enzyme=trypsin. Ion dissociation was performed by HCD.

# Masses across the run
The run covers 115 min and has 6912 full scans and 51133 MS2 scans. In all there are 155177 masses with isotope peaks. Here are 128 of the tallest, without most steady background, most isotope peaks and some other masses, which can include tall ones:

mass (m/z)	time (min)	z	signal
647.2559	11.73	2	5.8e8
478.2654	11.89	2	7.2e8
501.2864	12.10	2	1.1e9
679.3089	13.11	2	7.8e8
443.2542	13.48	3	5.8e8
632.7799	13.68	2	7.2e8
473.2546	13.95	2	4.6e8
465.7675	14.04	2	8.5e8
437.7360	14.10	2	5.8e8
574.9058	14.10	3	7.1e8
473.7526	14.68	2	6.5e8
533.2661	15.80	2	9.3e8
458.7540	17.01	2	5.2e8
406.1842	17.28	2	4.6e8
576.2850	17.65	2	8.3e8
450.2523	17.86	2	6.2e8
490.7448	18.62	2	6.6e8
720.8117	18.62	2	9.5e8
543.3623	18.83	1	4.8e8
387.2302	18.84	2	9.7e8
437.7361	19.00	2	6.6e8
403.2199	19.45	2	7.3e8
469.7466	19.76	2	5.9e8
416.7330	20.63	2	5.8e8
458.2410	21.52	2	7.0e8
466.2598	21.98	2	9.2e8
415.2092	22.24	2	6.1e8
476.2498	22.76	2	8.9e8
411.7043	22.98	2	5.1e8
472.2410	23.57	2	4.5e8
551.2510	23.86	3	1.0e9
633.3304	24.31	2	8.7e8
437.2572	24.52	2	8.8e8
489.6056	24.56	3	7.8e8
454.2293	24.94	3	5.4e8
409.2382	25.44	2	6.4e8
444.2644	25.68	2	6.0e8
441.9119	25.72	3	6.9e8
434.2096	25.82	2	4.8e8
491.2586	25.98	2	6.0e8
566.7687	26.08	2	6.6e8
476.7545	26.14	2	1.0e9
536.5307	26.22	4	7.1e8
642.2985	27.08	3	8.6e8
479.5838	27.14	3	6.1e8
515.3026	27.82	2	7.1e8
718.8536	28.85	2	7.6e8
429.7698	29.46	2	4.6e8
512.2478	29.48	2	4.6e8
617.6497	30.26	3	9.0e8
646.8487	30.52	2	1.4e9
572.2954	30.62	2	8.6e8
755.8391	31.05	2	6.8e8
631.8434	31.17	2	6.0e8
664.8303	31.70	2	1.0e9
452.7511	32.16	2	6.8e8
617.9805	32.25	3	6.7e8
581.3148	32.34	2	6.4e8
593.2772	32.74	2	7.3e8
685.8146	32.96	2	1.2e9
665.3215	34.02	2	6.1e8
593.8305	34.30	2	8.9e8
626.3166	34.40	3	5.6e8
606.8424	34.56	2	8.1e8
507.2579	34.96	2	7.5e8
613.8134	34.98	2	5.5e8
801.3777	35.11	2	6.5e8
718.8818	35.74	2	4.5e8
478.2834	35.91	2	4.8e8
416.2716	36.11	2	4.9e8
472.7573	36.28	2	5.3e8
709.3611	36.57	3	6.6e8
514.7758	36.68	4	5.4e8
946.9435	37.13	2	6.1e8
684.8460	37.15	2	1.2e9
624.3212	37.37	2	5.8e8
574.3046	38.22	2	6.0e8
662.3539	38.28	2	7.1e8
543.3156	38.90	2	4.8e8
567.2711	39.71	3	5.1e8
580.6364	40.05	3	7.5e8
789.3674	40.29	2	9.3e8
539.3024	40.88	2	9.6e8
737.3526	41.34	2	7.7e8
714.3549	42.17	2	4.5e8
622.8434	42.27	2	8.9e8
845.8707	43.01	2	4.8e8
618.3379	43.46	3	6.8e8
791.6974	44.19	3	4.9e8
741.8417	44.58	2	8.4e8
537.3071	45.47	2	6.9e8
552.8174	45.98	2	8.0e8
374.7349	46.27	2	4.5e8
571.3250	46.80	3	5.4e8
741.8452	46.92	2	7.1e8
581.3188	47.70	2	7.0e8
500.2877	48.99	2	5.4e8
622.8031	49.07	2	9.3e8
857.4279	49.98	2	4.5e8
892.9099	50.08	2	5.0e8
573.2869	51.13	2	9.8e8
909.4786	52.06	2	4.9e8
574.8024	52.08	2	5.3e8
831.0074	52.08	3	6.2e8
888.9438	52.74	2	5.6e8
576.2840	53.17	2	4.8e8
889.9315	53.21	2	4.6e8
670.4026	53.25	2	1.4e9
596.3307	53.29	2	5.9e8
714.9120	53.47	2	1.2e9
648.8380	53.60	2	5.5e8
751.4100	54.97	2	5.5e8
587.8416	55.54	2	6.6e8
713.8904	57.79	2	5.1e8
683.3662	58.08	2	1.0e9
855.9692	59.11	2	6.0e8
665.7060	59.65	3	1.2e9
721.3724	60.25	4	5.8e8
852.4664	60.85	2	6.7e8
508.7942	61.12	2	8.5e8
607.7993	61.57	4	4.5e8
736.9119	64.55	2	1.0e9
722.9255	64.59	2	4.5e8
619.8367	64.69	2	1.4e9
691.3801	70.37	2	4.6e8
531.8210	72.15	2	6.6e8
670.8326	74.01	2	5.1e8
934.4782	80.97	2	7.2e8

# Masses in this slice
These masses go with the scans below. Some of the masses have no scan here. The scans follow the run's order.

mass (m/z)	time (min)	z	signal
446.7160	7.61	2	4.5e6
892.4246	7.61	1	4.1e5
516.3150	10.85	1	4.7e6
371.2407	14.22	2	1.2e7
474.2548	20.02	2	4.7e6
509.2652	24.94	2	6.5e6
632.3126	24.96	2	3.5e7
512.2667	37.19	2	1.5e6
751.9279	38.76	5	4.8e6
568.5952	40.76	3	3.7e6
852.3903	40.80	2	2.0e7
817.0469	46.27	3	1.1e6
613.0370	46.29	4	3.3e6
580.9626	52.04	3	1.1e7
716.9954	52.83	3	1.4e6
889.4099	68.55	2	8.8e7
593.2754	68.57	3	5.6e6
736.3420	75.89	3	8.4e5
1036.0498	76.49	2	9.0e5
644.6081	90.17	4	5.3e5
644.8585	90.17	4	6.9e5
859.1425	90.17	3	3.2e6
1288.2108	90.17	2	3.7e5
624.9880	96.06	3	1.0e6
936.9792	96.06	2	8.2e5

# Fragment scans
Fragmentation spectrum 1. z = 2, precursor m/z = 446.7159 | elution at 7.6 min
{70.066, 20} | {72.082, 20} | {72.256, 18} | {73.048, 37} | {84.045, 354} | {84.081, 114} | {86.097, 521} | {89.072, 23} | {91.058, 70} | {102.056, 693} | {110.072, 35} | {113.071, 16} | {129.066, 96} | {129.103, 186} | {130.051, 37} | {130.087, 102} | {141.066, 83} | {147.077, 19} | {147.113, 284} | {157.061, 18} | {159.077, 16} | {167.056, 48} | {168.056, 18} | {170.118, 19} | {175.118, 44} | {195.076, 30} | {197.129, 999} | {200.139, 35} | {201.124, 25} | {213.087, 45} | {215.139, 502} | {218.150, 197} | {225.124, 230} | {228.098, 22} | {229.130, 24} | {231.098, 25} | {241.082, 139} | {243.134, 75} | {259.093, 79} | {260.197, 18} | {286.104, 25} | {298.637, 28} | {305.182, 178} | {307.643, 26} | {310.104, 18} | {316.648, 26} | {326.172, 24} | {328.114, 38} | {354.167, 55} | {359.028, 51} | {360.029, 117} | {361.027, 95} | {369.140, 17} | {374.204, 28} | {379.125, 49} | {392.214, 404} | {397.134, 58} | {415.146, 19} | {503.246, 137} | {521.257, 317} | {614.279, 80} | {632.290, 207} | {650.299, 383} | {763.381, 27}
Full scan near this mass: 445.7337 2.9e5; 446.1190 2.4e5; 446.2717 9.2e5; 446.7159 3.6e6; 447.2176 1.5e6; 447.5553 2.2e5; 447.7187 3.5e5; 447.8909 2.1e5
Assignments: 84.045 -> imm(E-H2O) | 84.081 -> imm(K-NH3) | 86.097 -> imm(L/I) | 102.056 -> a1 | 129.103 -> y1-H2O | 130.087 -> y1-NH3 | 141.066 -> SA-H2O internal | 147.113 -> y1 | 159.077 -> SA internal | 200.139 -> y2-H2O | 201.124 -> y2-NH3 | 215.139 -> a2 | 218.150 -> y2 | 225.124 -> b2-H2O | 231.098 -> EE-CO internal | 241.082 -> EE-H2O internal | 243.134 -> b2 | 259.093 -> EE internal | 305.182 -> y3 | 316.648 -> y6-H2O^2+ | 354.167 -> b3-H2O | 374.204 -> y4-H2O | 392.214 -> y4 | 503.246 -> y5-H2O | 521.257 -> y5 | 632.290 -> y6-H2O | 650.299 -> y6 | 763.381 -> y7
Interpretation: ELEESSAK (0.99)

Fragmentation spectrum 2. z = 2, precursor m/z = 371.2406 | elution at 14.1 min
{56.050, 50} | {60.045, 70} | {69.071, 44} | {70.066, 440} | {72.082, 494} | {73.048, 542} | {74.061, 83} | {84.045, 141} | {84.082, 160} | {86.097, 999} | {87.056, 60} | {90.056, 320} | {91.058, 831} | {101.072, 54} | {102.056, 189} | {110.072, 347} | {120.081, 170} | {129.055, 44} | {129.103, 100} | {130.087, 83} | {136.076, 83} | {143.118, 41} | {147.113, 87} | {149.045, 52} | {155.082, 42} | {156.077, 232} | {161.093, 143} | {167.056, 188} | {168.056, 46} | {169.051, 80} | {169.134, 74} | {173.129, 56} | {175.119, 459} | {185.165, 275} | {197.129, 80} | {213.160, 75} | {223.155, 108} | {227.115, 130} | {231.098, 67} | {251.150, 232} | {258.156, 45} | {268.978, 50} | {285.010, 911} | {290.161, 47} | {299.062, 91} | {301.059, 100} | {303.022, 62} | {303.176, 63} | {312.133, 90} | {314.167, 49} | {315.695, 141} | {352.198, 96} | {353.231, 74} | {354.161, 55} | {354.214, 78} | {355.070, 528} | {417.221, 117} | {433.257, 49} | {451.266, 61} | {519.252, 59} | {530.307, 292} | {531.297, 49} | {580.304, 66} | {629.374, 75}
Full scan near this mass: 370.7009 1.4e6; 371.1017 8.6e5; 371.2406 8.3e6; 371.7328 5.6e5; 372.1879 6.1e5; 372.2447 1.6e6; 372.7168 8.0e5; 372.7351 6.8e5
Assignments: none
Interpretation: none found

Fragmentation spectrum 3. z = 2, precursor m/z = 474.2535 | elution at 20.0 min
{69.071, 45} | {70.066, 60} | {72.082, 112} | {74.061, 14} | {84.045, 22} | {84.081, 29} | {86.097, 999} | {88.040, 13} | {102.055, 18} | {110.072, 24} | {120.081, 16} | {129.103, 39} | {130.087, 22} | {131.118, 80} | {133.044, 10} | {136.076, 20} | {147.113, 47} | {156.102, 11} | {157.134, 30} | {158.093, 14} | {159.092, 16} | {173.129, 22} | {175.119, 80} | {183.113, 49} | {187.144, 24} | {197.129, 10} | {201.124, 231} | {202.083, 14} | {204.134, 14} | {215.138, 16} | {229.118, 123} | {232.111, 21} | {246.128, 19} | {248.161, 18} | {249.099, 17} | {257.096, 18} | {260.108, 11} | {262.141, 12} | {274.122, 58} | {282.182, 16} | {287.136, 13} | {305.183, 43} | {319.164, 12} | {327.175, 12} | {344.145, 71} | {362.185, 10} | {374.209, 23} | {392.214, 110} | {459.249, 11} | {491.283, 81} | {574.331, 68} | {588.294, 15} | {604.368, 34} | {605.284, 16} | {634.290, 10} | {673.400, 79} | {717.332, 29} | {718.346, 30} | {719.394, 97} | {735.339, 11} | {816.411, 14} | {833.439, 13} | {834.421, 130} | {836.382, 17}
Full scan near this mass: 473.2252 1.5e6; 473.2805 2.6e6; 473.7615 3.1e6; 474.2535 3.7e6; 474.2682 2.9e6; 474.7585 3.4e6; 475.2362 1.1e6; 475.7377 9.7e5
Assignments: 72.082 -> imm(V) | 74.061 -> imm(T) | 84.081 -> imm(K-NH3) | 86.097 -> imm(L/I) | 88.040 -> imm(D) | 129.103 -> y1-H2O | 130.087 -> y1-NH3 | 147.113 -> y1 | 201.124 -> a2 | 229.118 -> b2 | 248.161 -> y2 | 305.183 -> y3 | 344.145 -> b3 | 392.214 -> y4 | 491.283 -> y5 | 604.368 -> y6 | 719.394 -> y7 | 816.411 -> y8-H2O | 834.421 -> y8
Interpretation: IDDIVSGTK (0.70); alternatively LDDLVSTGK (0.20)

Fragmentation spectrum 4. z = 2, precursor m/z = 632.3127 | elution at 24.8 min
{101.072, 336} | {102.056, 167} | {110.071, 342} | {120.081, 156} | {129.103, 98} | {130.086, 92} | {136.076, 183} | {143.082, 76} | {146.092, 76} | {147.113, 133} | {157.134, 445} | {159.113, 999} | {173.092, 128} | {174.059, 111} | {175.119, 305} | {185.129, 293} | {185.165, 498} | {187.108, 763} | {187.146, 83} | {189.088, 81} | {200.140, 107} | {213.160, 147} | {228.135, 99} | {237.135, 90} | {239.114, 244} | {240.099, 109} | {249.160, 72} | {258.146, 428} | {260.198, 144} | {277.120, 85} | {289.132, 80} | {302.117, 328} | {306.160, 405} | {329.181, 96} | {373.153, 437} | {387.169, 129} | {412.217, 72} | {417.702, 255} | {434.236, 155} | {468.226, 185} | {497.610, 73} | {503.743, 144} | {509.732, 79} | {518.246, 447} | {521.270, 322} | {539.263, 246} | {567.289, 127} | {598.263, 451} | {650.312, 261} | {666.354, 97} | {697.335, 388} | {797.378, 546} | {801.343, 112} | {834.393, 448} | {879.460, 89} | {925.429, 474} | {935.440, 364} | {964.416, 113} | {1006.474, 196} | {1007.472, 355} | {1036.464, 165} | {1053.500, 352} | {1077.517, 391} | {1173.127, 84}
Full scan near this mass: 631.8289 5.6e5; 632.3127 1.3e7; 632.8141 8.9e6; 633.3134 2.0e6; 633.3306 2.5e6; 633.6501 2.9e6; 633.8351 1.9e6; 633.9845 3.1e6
Assignments: 102.056 -> imm(E) | 110.071 -> imm(H) | 136.076 -> imm(Y) | 143.082 -> AA internal | 159.113 -> a2 | 173.092 -> AT internal | 175.119 -> y1 | 187.108 -> b2 | 237.135 -> HV internal | 239.114 -> TH internal | 258.146 -> b3 | 289.132 -> y2-NH3 | 306.160 -> y2 | 329.181 -> b4 | 412.217 -> b5-H2O | 417.702 -> y6^2+ | 468.226 -> y7^2+ | 503.743 -> y8^2+ | 539.263 -> y9^2+ | 567.289 -> b6 | 598.263 -> y4 | 666.354 -> b7 | 697.335 -> y5 | 834.393 -> y6 | 935.440 -> y7 | 1006.474 -> y8 | 1077.517 -> y9
Interpretation: SVAATHVYEMR (0.99)

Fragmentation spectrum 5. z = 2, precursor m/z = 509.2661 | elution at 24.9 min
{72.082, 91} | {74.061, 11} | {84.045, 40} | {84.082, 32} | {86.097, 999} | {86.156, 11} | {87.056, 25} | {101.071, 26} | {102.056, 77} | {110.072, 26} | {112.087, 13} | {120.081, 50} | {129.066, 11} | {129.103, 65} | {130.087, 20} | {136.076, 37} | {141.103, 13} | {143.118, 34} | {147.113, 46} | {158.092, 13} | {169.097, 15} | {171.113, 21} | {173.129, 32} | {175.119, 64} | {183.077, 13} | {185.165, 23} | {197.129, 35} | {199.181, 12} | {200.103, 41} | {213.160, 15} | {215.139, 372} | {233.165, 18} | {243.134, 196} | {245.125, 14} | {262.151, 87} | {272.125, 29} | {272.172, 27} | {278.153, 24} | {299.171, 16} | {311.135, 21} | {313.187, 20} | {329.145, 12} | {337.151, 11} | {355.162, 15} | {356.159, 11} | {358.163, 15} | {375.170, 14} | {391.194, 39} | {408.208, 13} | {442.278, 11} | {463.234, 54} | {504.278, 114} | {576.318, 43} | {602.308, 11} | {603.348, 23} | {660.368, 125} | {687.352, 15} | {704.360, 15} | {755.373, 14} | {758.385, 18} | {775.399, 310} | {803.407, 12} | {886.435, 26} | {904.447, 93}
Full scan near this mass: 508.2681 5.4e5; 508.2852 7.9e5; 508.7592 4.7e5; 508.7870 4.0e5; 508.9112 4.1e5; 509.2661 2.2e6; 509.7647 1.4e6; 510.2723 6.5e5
Assignments: 72.082 -> imm(V) | 84.045 -> imm(E-H2O) | 86.097 -> imm(L/I) | 102.056 -> imm(E) | 112.087 -> imm(R-NH3) | 158.092 -> y1-NH3 | 175.119 -> y1 | 185.165 -> VL-CO internal | 213.160 -> VL internal | 215.139 -> a2 | 243.134 -> b2 | 245.125 -> y2-NH3 | 262.151 -> y2 | 272.125 -> DGV internal | 358.163 -> b3 | 391.194 -> y3 | 504.278 -> y4 | 603.348 -> y5 | 660.368 -> y6 | 775.399 -> y7 | 886.435 -> y8-H2O | 904.447 -> y8
Interpretation: LEDGVLESR (0.99)

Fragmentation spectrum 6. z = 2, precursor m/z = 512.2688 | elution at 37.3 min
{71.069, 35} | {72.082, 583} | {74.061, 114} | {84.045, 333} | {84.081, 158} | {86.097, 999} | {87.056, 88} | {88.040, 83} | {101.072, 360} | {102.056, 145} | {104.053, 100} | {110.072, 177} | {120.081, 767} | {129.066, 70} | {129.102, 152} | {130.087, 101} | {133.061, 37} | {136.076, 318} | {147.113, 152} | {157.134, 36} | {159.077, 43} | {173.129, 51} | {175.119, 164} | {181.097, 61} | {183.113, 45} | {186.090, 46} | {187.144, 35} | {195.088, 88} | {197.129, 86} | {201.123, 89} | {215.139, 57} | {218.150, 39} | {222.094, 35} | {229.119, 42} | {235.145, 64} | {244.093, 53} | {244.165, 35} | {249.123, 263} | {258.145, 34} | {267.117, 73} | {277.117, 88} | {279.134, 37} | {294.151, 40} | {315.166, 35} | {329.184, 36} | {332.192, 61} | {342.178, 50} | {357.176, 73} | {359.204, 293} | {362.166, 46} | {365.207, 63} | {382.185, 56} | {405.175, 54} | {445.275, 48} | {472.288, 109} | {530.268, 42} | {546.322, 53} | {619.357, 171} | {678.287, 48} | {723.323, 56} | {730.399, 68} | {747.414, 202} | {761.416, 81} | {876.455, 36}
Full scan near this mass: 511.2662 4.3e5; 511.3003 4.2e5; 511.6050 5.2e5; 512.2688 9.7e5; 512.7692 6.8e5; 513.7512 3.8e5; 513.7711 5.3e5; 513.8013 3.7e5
Assignments: 84.045 -> imm(E-H2O) | 86.097 -> imm(L/I) | 101.072 -> imm(Q) | 102.056 -> imm(E) | 120.081 -> imm(F) | 175.119 -> y1 | 249.123 -> a2 | 277.117 -> b2 | 342.178 -> y3-NH3 | 359.204 -> y3 | 365.207 -> y6-H2O^2+ | 405.175 -> b3 | 472.288 -> y4 | 619.357 -> y5 | 747.414 -> y6 | 876.455 -> y7
Interpretation: FEQFIPSR (0.99)

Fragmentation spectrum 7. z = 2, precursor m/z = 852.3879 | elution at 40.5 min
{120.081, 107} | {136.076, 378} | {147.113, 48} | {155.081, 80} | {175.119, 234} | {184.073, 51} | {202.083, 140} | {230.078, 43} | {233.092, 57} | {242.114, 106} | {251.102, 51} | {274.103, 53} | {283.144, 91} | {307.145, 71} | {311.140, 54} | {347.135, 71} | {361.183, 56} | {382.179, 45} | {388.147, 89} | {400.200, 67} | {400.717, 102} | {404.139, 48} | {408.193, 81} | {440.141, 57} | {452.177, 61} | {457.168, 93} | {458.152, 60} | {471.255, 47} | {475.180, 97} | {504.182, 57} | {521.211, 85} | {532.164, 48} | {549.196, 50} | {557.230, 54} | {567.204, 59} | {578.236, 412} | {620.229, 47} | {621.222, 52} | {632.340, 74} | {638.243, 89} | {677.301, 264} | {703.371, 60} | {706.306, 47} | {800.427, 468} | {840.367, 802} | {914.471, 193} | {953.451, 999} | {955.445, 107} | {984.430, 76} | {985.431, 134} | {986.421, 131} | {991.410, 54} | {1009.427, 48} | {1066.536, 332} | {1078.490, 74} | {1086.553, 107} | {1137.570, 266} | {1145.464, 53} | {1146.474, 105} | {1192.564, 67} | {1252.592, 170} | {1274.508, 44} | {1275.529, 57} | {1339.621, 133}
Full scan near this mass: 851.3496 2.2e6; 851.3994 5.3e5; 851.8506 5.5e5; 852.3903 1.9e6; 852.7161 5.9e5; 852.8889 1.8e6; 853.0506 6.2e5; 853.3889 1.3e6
Assignments: 136.076 -> imm(Y) | 175.119 -> y1 | 184.073 -> SN-H2O internal | 202.083 -> SN internal | 233.092 -> b2-H2O | 251.102 -> b2 | 274.103 -> SDA internal | 347.135 -> b3-H2O | 361.183 -> y3 | 388.147 -> NSDA internal | 404.139 -> SNSD internal | 452.177 -> b4 | 504.182 -> y4-NH3 | 521.211 -> y4 | 549.196 -> b5-H2O | 567.204 -> b5 | 578.236 -> y5 | 620.229 -> b6-H2O | 638.243 -> b6 | 677.301 -> y6 | 840.367 -> y7 | 953.451 -> y8 | 1066.536 -> y9 | 1137.570 -> y10 | 1252.592 -> y11 | 1339.621 -> y12
Interpretation: YSNSDAIIYVGC[+57.0215]GER (0.99)

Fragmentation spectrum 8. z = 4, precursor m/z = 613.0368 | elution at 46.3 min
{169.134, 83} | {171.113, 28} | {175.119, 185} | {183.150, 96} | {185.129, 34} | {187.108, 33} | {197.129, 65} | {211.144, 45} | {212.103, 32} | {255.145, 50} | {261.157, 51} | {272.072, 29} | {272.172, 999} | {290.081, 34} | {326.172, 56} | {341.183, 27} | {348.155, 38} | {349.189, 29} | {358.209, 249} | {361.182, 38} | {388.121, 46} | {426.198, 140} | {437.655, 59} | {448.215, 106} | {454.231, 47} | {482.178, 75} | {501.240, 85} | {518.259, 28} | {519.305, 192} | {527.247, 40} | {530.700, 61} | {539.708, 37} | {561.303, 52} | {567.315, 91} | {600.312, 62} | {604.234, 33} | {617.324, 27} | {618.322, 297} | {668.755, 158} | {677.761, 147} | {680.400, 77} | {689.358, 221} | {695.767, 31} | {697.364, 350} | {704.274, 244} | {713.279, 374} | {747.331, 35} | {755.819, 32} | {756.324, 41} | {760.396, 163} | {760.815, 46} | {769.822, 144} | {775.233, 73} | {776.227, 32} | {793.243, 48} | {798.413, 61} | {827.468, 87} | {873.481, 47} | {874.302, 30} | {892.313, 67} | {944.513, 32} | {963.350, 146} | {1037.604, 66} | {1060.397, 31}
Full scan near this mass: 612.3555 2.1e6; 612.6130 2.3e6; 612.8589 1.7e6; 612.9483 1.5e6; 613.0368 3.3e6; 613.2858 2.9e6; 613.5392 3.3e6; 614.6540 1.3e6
Assignments: 169.134 -> PV-CO internal | 175.119 -> y1 | 185.129 -> AL internal | 197.129 -> PV internal | 255.145 -> y2-NH3 | 272.072 -> b2-H2O | 272.172 -> y2 | 290.081 -> b2 | 348.155 -> FEA internal | 349.189 -> y6^2+ | 426.198 -> PVND internal | 501.240 -> y4 | 530.700 -> b9-H2O^2+ | 539.708 -> b9^2+ | 600.312 -> y5 | 604.234 -> b10-H2O^2+ | 668.755 -> b11-H2O^2+ | 677.761 -> b11^2+ | 697.364 -> y6 | 704.274 -> b12-H2O^2+ | 713.279 -> b12^2+ | 760.815 -> b13-H2O^2+ | 769.822 -> b13^2+ | 798.413 -> y7 | 1060.397 -> b9-H2O
Interpretation: EC[+57.0215]NEGDHVHFEALITPVNDPR (0.99)
Likely co-fragmented peptide: C[+57.0215]PGC[+57.0215]C[+57.0215]ASVALAAGLSADR, 3+, precursor 612.61. Ions: 361.182 -> y3 | 448.215 -> y4 | 561.303 -> y5 | 618.322 -> y6 | 689.358 -> y7 | 760.396 -> y8 | 793.243 -> b7 | 873.481 -> y9 | 892.313 -> b8 | 944.513 -> y10 | 963.350 -> b9

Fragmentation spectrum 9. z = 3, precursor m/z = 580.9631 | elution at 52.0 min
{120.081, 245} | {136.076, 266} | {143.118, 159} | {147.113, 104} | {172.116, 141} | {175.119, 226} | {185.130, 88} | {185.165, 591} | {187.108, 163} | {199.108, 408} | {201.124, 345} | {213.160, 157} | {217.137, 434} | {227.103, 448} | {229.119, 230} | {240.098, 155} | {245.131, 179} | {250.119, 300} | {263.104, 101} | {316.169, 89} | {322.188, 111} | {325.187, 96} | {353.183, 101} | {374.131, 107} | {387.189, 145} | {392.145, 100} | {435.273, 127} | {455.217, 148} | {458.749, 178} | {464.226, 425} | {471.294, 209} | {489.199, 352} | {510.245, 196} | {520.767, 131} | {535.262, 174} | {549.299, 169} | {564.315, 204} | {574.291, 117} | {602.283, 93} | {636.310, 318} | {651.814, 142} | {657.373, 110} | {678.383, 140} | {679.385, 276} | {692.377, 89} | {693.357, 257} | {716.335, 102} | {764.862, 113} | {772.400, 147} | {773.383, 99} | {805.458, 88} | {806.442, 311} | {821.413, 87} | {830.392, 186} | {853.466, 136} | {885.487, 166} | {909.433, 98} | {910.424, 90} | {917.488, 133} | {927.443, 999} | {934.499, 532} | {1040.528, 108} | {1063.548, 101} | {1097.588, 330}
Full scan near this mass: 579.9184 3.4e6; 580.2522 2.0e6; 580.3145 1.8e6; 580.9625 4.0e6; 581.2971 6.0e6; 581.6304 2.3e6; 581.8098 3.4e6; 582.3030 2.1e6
Assignments: 120.081 -> imm(F) | 175.119 -> y1 | 185.165 -> a2 | 213.160 -> b2 | 387.189 -> y6^2+ | 392.145 -> EFD internal | 455.217 -> y8-H2O^2+ | 464.226 -> y8^2+ | 489.199 -> PEFD internal | 510.245 -> y13^3+ | 520.767 -> y9^2+ | 535.262 -> y4 | 602.283 -> PEFDL internal | 636.310 -> y5 | 651.814 -> y11^2+ | 716.335 -> y12^2+ | 764.862 -> y13^2+ | 830.392 -> y7 | 909.433 -> y8-H2O | 910.424 -> y8-NH3 | 927.443 -> y8 | 1040.528 -> y9
Interpretation: VIPEFDLPGHTSSWR (0.99)
Likely co-fragmented peptide: VEQLEEIFR, 2+, precursor 581.81. Ions: 229.119 -> b2 | 322.188 -> y2 | 435.273 -> y3 | 564.315 -> y4 | 693.357 -> y5 | 806.442 -> y6 | 934.499 -> y7 | 1063.548 -> y8

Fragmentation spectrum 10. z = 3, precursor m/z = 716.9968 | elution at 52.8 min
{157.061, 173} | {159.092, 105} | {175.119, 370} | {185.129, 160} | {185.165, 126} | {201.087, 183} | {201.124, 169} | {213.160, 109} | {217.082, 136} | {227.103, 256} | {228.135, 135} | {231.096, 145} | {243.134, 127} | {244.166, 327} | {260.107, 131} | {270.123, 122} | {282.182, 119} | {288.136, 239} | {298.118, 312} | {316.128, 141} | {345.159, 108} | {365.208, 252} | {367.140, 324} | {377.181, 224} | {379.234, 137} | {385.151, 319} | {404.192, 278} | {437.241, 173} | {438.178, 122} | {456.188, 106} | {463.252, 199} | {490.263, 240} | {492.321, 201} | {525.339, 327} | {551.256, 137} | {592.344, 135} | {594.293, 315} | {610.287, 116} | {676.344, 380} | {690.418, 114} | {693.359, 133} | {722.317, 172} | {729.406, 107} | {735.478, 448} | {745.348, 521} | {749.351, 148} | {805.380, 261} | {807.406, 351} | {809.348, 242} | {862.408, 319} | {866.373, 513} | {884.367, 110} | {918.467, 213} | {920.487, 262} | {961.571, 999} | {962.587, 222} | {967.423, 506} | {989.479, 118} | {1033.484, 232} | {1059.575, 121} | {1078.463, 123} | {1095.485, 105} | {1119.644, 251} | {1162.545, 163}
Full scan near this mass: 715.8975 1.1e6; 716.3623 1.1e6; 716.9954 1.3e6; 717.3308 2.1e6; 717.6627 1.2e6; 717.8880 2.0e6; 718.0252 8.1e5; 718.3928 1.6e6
Assignments: 175.119 -> y1 | 185.129 -> b2 | 404.192 -> y4 | 551.256 -> y5 | 722.317 -> y7 | 809.348 -> y8 | 866.373 -> y9 | 967.423 -> y10 | 1078.463 -> y11-NH3 | 1095.485 -> y11
Interpretation: IAMQQFSTFQTGSGNFGGDR (0.90)
Likely co-fragmented peptide: EALENASTNAEVLNVMGTASK, 3+, precursor 717.02. Ions: 201.087 -> b2 | 463.252 -> y5 | 594.293 -> y6 | 693.359 -> y7 | 807.406 -> y8 | 920.487 -> y9

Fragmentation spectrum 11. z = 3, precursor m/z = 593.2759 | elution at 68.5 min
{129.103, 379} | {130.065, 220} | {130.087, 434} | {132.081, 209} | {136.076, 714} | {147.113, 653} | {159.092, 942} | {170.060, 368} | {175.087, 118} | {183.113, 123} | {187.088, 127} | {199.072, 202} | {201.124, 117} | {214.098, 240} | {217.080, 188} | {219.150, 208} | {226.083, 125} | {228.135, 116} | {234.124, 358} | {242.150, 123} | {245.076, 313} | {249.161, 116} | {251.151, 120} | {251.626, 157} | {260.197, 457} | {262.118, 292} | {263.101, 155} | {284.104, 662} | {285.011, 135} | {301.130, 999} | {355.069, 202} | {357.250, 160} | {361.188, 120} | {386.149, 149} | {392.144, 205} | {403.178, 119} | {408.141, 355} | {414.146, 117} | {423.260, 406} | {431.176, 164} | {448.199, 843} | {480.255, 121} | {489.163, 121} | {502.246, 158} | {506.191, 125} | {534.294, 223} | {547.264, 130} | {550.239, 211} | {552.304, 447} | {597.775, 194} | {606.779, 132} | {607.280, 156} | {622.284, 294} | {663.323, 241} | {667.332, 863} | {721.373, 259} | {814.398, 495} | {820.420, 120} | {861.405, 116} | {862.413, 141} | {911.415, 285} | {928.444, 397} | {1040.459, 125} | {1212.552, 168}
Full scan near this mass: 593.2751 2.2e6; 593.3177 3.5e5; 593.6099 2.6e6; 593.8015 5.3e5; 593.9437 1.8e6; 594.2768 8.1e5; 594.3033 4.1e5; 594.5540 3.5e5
Assignments: 129.103 -> y1-H2O | 130.087 -> y1-NH3 | 136.076 -> imm(Y) | 147.113 -> y1 | 159.092 -> imm(W) | 199.072 -> SE-H2O internal | 217.080 -> SE internal | 234.124 -> NF-CO internal | 245.076 -> DE internal | 260.197 -> y2 | 262.118 -> NF internal | 263.101 -> FD internal | 284.104 -> b2-NH3 | 301.130 -> b2 | 361.188 -> NFV internal | 392.144 -> FDE internal | 408.141 -> DEY internal | 423.260 -> y3 | 431.176 -> b3-NH3 | 448.199 -> b3 | 506.191 -> ENFD internal | 534.294 -> y4-H2O | 547.264 -> b4 | 552.304 -> y4 | 607.280 -> y10-H2O^2+ | 667.332 -> y5 | 814.398 -> y6 | 911.415 -> y7-NH3 | 928.444 -> y7 | 1040.459 -> y8-NH3
Interpretation: WNFVSSENFDEYLK (0.99)

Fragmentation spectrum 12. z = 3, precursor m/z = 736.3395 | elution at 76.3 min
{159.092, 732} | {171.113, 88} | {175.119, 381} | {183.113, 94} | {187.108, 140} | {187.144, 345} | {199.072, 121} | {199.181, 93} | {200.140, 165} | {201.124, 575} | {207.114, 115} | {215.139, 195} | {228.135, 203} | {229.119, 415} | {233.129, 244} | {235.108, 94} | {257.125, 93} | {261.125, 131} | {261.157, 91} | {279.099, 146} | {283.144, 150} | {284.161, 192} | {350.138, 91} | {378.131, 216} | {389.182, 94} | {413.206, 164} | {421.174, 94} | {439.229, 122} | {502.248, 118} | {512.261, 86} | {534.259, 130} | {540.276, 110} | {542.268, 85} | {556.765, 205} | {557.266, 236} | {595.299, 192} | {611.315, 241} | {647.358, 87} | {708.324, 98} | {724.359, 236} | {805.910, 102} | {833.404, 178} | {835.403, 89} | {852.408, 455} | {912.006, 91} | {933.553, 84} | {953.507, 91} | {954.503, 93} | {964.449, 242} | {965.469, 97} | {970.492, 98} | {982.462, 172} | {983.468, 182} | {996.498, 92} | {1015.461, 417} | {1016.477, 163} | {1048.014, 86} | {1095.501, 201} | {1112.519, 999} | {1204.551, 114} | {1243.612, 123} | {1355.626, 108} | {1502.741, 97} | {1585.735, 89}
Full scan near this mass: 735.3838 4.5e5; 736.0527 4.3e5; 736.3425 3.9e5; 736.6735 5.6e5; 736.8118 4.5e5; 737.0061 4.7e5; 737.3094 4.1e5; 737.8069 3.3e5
Assignments: 159.092 -> imm(W) | 175.119 -> y1 | 257.125 -> GQA internal | 279.099 -> b2 | 389.182 -> PYQ internal | 421.174 -> YQE internal | 556.765 -> y8^2+ | 557.266 -> y8^2+ M+1 | 595.299 -> y4 | 724.359 -> y5 | 852.408 -> y6 | 1015.461 -> y7 | 1095.501 -> b10 | 1112.519 -> y8 | 1355.626 -> b12
Interpretation: YDGQAAVFGWPYQEC[+57.0215]LFR (0.90)

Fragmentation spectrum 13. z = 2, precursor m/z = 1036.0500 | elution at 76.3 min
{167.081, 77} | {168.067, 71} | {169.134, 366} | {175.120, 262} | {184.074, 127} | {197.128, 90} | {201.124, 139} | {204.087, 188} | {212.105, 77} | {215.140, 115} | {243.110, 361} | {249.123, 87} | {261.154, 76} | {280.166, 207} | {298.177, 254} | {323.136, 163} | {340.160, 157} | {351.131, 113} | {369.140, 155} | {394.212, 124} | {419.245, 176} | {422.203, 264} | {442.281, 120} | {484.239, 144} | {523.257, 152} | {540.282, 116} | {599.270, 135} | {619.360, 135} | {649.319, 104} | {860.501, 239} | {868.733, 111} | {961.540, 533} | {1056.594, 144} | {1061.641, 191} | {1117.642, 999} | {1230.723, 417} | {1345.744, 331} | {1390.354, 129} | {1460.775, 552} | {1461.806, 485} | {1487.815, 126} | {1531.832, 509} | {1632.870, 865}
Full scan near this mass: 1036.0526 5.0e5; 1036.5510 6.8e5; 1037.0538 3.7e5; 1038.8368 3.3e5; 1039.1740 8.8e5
Assignments: 169.134 -> PV-CO internal | 175.120 -> y1 | 197.128 -> PV internal | 201.124 -> VT internal | 212.105 -> NP internal | 215.140 -> LT internal | 243.110 -> b3 | 280.166 -> PVT-H2O internal | 298.177 -> PVT internal | 323.136 -> b4-NH3 | 340.160 -> b4 | 419.245 -> y3 | 422.203 -> b5-NH3 | 484.239 -> PVTAD internal | 523.257 -> b6-NH3 | 540.282 -> b6 | 599.270 -> PVTADD internal | 619.360 -> y5 | 860.501 -> y8 | 961.540 -> y9 | 1117.642 -> y11 | 1230.723 -> y12 | 1345.744 -> y13 | 1460.775 -> y14 | 1531.832 -> y15 | 1632.870 -> y16
Interpretation: AGNPVTADDIGVTGALTVLMR (0.99)

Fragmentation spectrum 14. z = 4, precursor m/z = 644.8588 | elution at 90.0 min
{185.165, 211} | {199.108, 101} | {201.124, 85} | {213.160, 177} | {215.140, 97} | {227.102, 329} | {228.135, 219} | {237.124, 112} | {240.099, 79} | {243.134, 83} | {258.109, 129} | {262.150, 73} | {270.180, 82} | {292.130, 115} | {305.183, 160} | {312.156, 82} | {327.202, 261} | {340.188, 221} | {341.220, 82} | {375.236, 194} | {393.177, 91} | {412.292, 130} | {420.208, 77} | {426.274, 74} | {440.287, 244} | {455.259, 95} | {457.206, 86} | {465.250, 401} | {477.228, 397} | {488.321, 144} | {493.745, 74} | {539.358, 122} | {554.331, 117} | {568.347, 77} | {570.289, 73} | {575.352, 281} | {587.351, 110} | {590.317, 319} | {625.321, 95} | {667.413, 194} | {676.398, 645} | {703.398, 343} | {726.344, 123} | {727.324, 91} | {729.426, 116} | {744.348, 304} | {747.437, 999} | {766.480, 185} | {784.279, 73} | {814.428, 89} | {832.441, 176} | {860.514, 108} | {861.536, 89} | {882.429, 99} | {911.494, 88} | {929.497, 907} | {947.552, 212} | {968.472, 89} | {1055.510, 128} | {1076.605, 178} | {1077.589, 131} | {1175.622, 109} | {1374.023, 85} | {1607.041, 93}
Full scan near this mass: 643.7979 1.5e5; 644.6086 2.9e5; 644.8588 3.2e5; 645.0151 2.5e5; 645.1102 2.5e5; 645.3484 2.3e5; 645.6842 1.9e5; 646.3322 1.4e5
Assignments: 185.165 -> a2 | 213.160 -> b2 | 228.135 -> GGI internal | 270.180 -> b3 | 305.183 -> y3 | 327.202 -> b4 | 340.188 -> PEL internal | 341.220 -> IVQ internal | 393.177 -> TYQ internal | 412.292 -> a5 | 420.208 -> y4 | 440.287 -> b5 | 465.250 -> y9^2+ | 477.228 -> y5 | 539.358 -> b6 | 590.317 -> y6 | 625.321 -> PELIGD internal | 667.413 -> b7 | 703.398 -> y7 | 766.480 -> b8 | 814.428 -> y8-H2O | 832.441 -> y8 | 911.494 -> y9-H2O | 929.497 -> y9 | 1175.622 -> y11
Interpretation: IVGGIVQVITYQEFVPELIGDASK selected as M+1 (0.99)

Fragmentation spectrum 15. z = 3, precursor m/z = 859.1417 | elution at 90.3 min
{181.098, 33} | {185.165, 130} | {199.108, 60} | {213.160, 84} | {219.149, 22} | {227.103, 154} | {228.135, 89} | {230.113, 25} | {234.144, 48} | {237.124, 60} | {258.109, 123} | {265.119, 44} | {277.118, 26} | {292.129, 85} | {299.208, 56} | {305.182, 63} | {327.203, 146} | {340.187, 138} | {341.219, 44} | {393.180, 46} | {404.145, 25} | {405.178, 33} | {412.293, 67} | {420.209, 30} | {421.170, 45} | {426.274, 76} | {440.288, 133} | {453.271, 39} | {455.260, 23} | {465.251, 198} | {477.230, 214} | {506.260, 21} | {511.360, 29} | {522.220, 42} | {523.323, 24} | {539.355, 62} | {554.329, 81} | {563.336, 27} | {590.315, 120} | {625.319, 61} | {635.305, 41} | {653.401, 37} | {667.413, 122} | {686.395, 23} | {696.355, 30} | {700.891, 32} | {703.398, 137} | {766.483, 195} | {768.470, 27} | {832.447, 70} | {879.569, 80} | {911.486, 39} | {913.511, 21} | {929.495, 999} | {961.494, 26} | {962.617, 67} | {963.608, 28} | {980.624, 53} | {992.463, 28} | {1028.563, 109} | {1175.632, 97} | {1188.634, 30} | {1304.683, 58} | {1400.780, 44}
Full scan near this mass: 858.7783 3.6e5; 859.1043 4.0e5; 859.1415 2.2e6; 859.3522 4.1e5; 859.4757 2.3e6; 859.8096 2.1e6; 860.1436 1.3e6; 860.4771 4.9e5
Assignments: 185.165 -> a2 | 199.108 -> PE-CO internal | 213.160 -> b2 | 227.103 -> PE internal | 228.135 -> VQ internal | 230.113 -> y5-H2O^2+ | 234.144 -> y2 | 237.124 -> TY-CO internal | 258.109 -> QE internal | 265.119 -> TY internal | 277.118 -> EF internal | 292.129 -> YQ internal | 299.208 -> a4 | 305.182 -> y3 | 327.203 -> b4 | 340.187 -> PEL internal | 341.219 -> IVQ internal | 393.180 -> TYQ internal | 405.178 -> QEF internal | 412.293 -> a5 | 420.209 -> y4 | 421.170 -> YQE internal | 440.288 -> b5 | 453.271 -> PELI internal | 465.251 -> y9^2+ | 477.230 -> y5 | 506.260 -> ITYQ internal | 511.360 -> a6 | 522.220 -> TYQE internal | 539.355 -> b6 | 590.315 -> y6 | 625.319 -> PELIGD internal | 667.413 -> b7 | 703.398 -> y7 | 766.483 -> b8 | 832.447 -> y8 | 879.569 -> b9 | 911.486 -> y9-H2O | 929.495 -> y9 | 980.624 -> b10 | 1028.563 -> y10 | 1175.632 -> y11 | 1304.683 -> y12 | 1400.780 -> b13
Interpretation: IVGGIVQVITYQEFVPELIGDASK (0.99)

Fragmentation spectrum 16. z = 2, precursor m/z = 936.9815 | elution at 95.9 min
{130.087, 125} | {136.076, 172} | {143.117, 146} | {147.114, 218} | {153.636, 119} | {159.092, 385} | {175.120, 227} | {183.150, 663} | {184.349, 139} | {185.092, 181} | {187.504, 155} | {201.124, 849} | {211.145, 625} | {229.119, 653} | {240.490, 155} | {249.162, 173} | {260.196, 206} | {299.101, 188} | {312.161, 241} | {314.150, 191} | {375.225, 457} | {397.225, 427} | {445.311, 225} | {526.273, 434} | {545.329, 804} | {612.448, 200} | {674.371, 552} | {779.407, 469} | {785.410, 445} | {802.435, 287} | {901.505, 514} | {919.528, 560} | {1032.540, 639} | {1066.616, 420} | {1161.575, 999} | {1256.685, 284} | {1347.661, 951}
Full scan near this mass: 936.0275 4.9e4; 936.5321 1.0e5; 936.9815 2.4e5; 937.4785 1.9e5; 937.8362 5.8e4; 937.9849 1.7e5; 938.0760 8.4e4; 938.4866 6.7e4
Assignments: 130.087 -> y1-NH3 | 147.114 -> y1 | 159.092 -> imm(W) | 183.150 -> PL-CO internal | 185.092 -> SP internal | 201.124 -> a2 | 211.145 -> PL internal | 229.119 -> b2 | 260.196 -> y2 | 375.225 -> y3 | 397.225 -> PLW internal | 545.329 -> y5 | 674.371 -> y6 | 779.407 -> y13^2+ | 785.410 -> y7-NH3 | 802.435 -> y7 | 901.505 -> y8 | 1032.540 -> y9 | 1161.575 -> y10 | 1347.661 -> y11
Interpretation: DLSPLWEMVQEGIDLK (0.99)

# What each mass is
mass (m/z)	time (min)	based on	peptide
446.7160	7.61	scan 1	ELEESSAK
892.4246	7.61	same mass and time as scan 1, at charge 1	ELEESSAK
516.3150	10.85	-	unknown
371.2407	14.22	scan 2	unknown
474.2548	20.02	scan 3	IDDIVSGTK (uncertain)
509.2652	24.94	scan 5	LEDGVLESR
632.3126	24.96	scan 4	SVAATHVYEMR
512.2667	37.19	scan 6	FEQFIPSR
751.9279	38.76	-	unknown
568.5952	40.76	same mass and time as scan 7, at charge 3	YSNSDAIIYVGC[+57.0215]GER
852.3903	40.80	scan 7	YSNSDAIIYVGC[+57.0215]GER
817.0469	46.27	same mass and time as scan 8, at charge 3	EC[+57.0215]NEGDHVHFEALITPVNDPR
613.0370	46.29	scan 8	EC[+57.0215]NEGDHVHFEALITPVNDPR
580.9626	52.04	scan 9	VIPEFDLPGHTSSWR
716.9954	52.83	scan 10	IAMQQFSTFQTGSGNFGGDR
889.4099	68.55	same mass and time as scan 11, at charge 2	WNFVSSENFDEYLK
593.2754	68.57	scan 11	WNFVSSENFDEYLK
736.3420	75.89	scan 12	YDGQAAVFGWPYQEC[+57.0215]LFR
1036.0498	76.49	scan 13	AGNPVTADDIGVTGALTVLMR
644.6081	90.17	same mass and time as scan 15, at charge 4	IVGGIVQVITYQEFVPELIGDASK
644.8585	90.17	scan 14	IVGGIVQVITYQEFVPELIGDASK selected as M+1
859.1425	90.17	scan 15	IVGGIVQVITYQEFVPELIGDASK
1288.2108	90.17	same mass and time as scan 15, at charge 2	IVGGIVQVITYQEFVPELIGDASK
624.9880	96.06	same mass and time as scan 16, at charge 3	DLSPLWEMVQEGIDLK
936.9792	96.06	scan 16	DLSPLWEMVQEGIDLK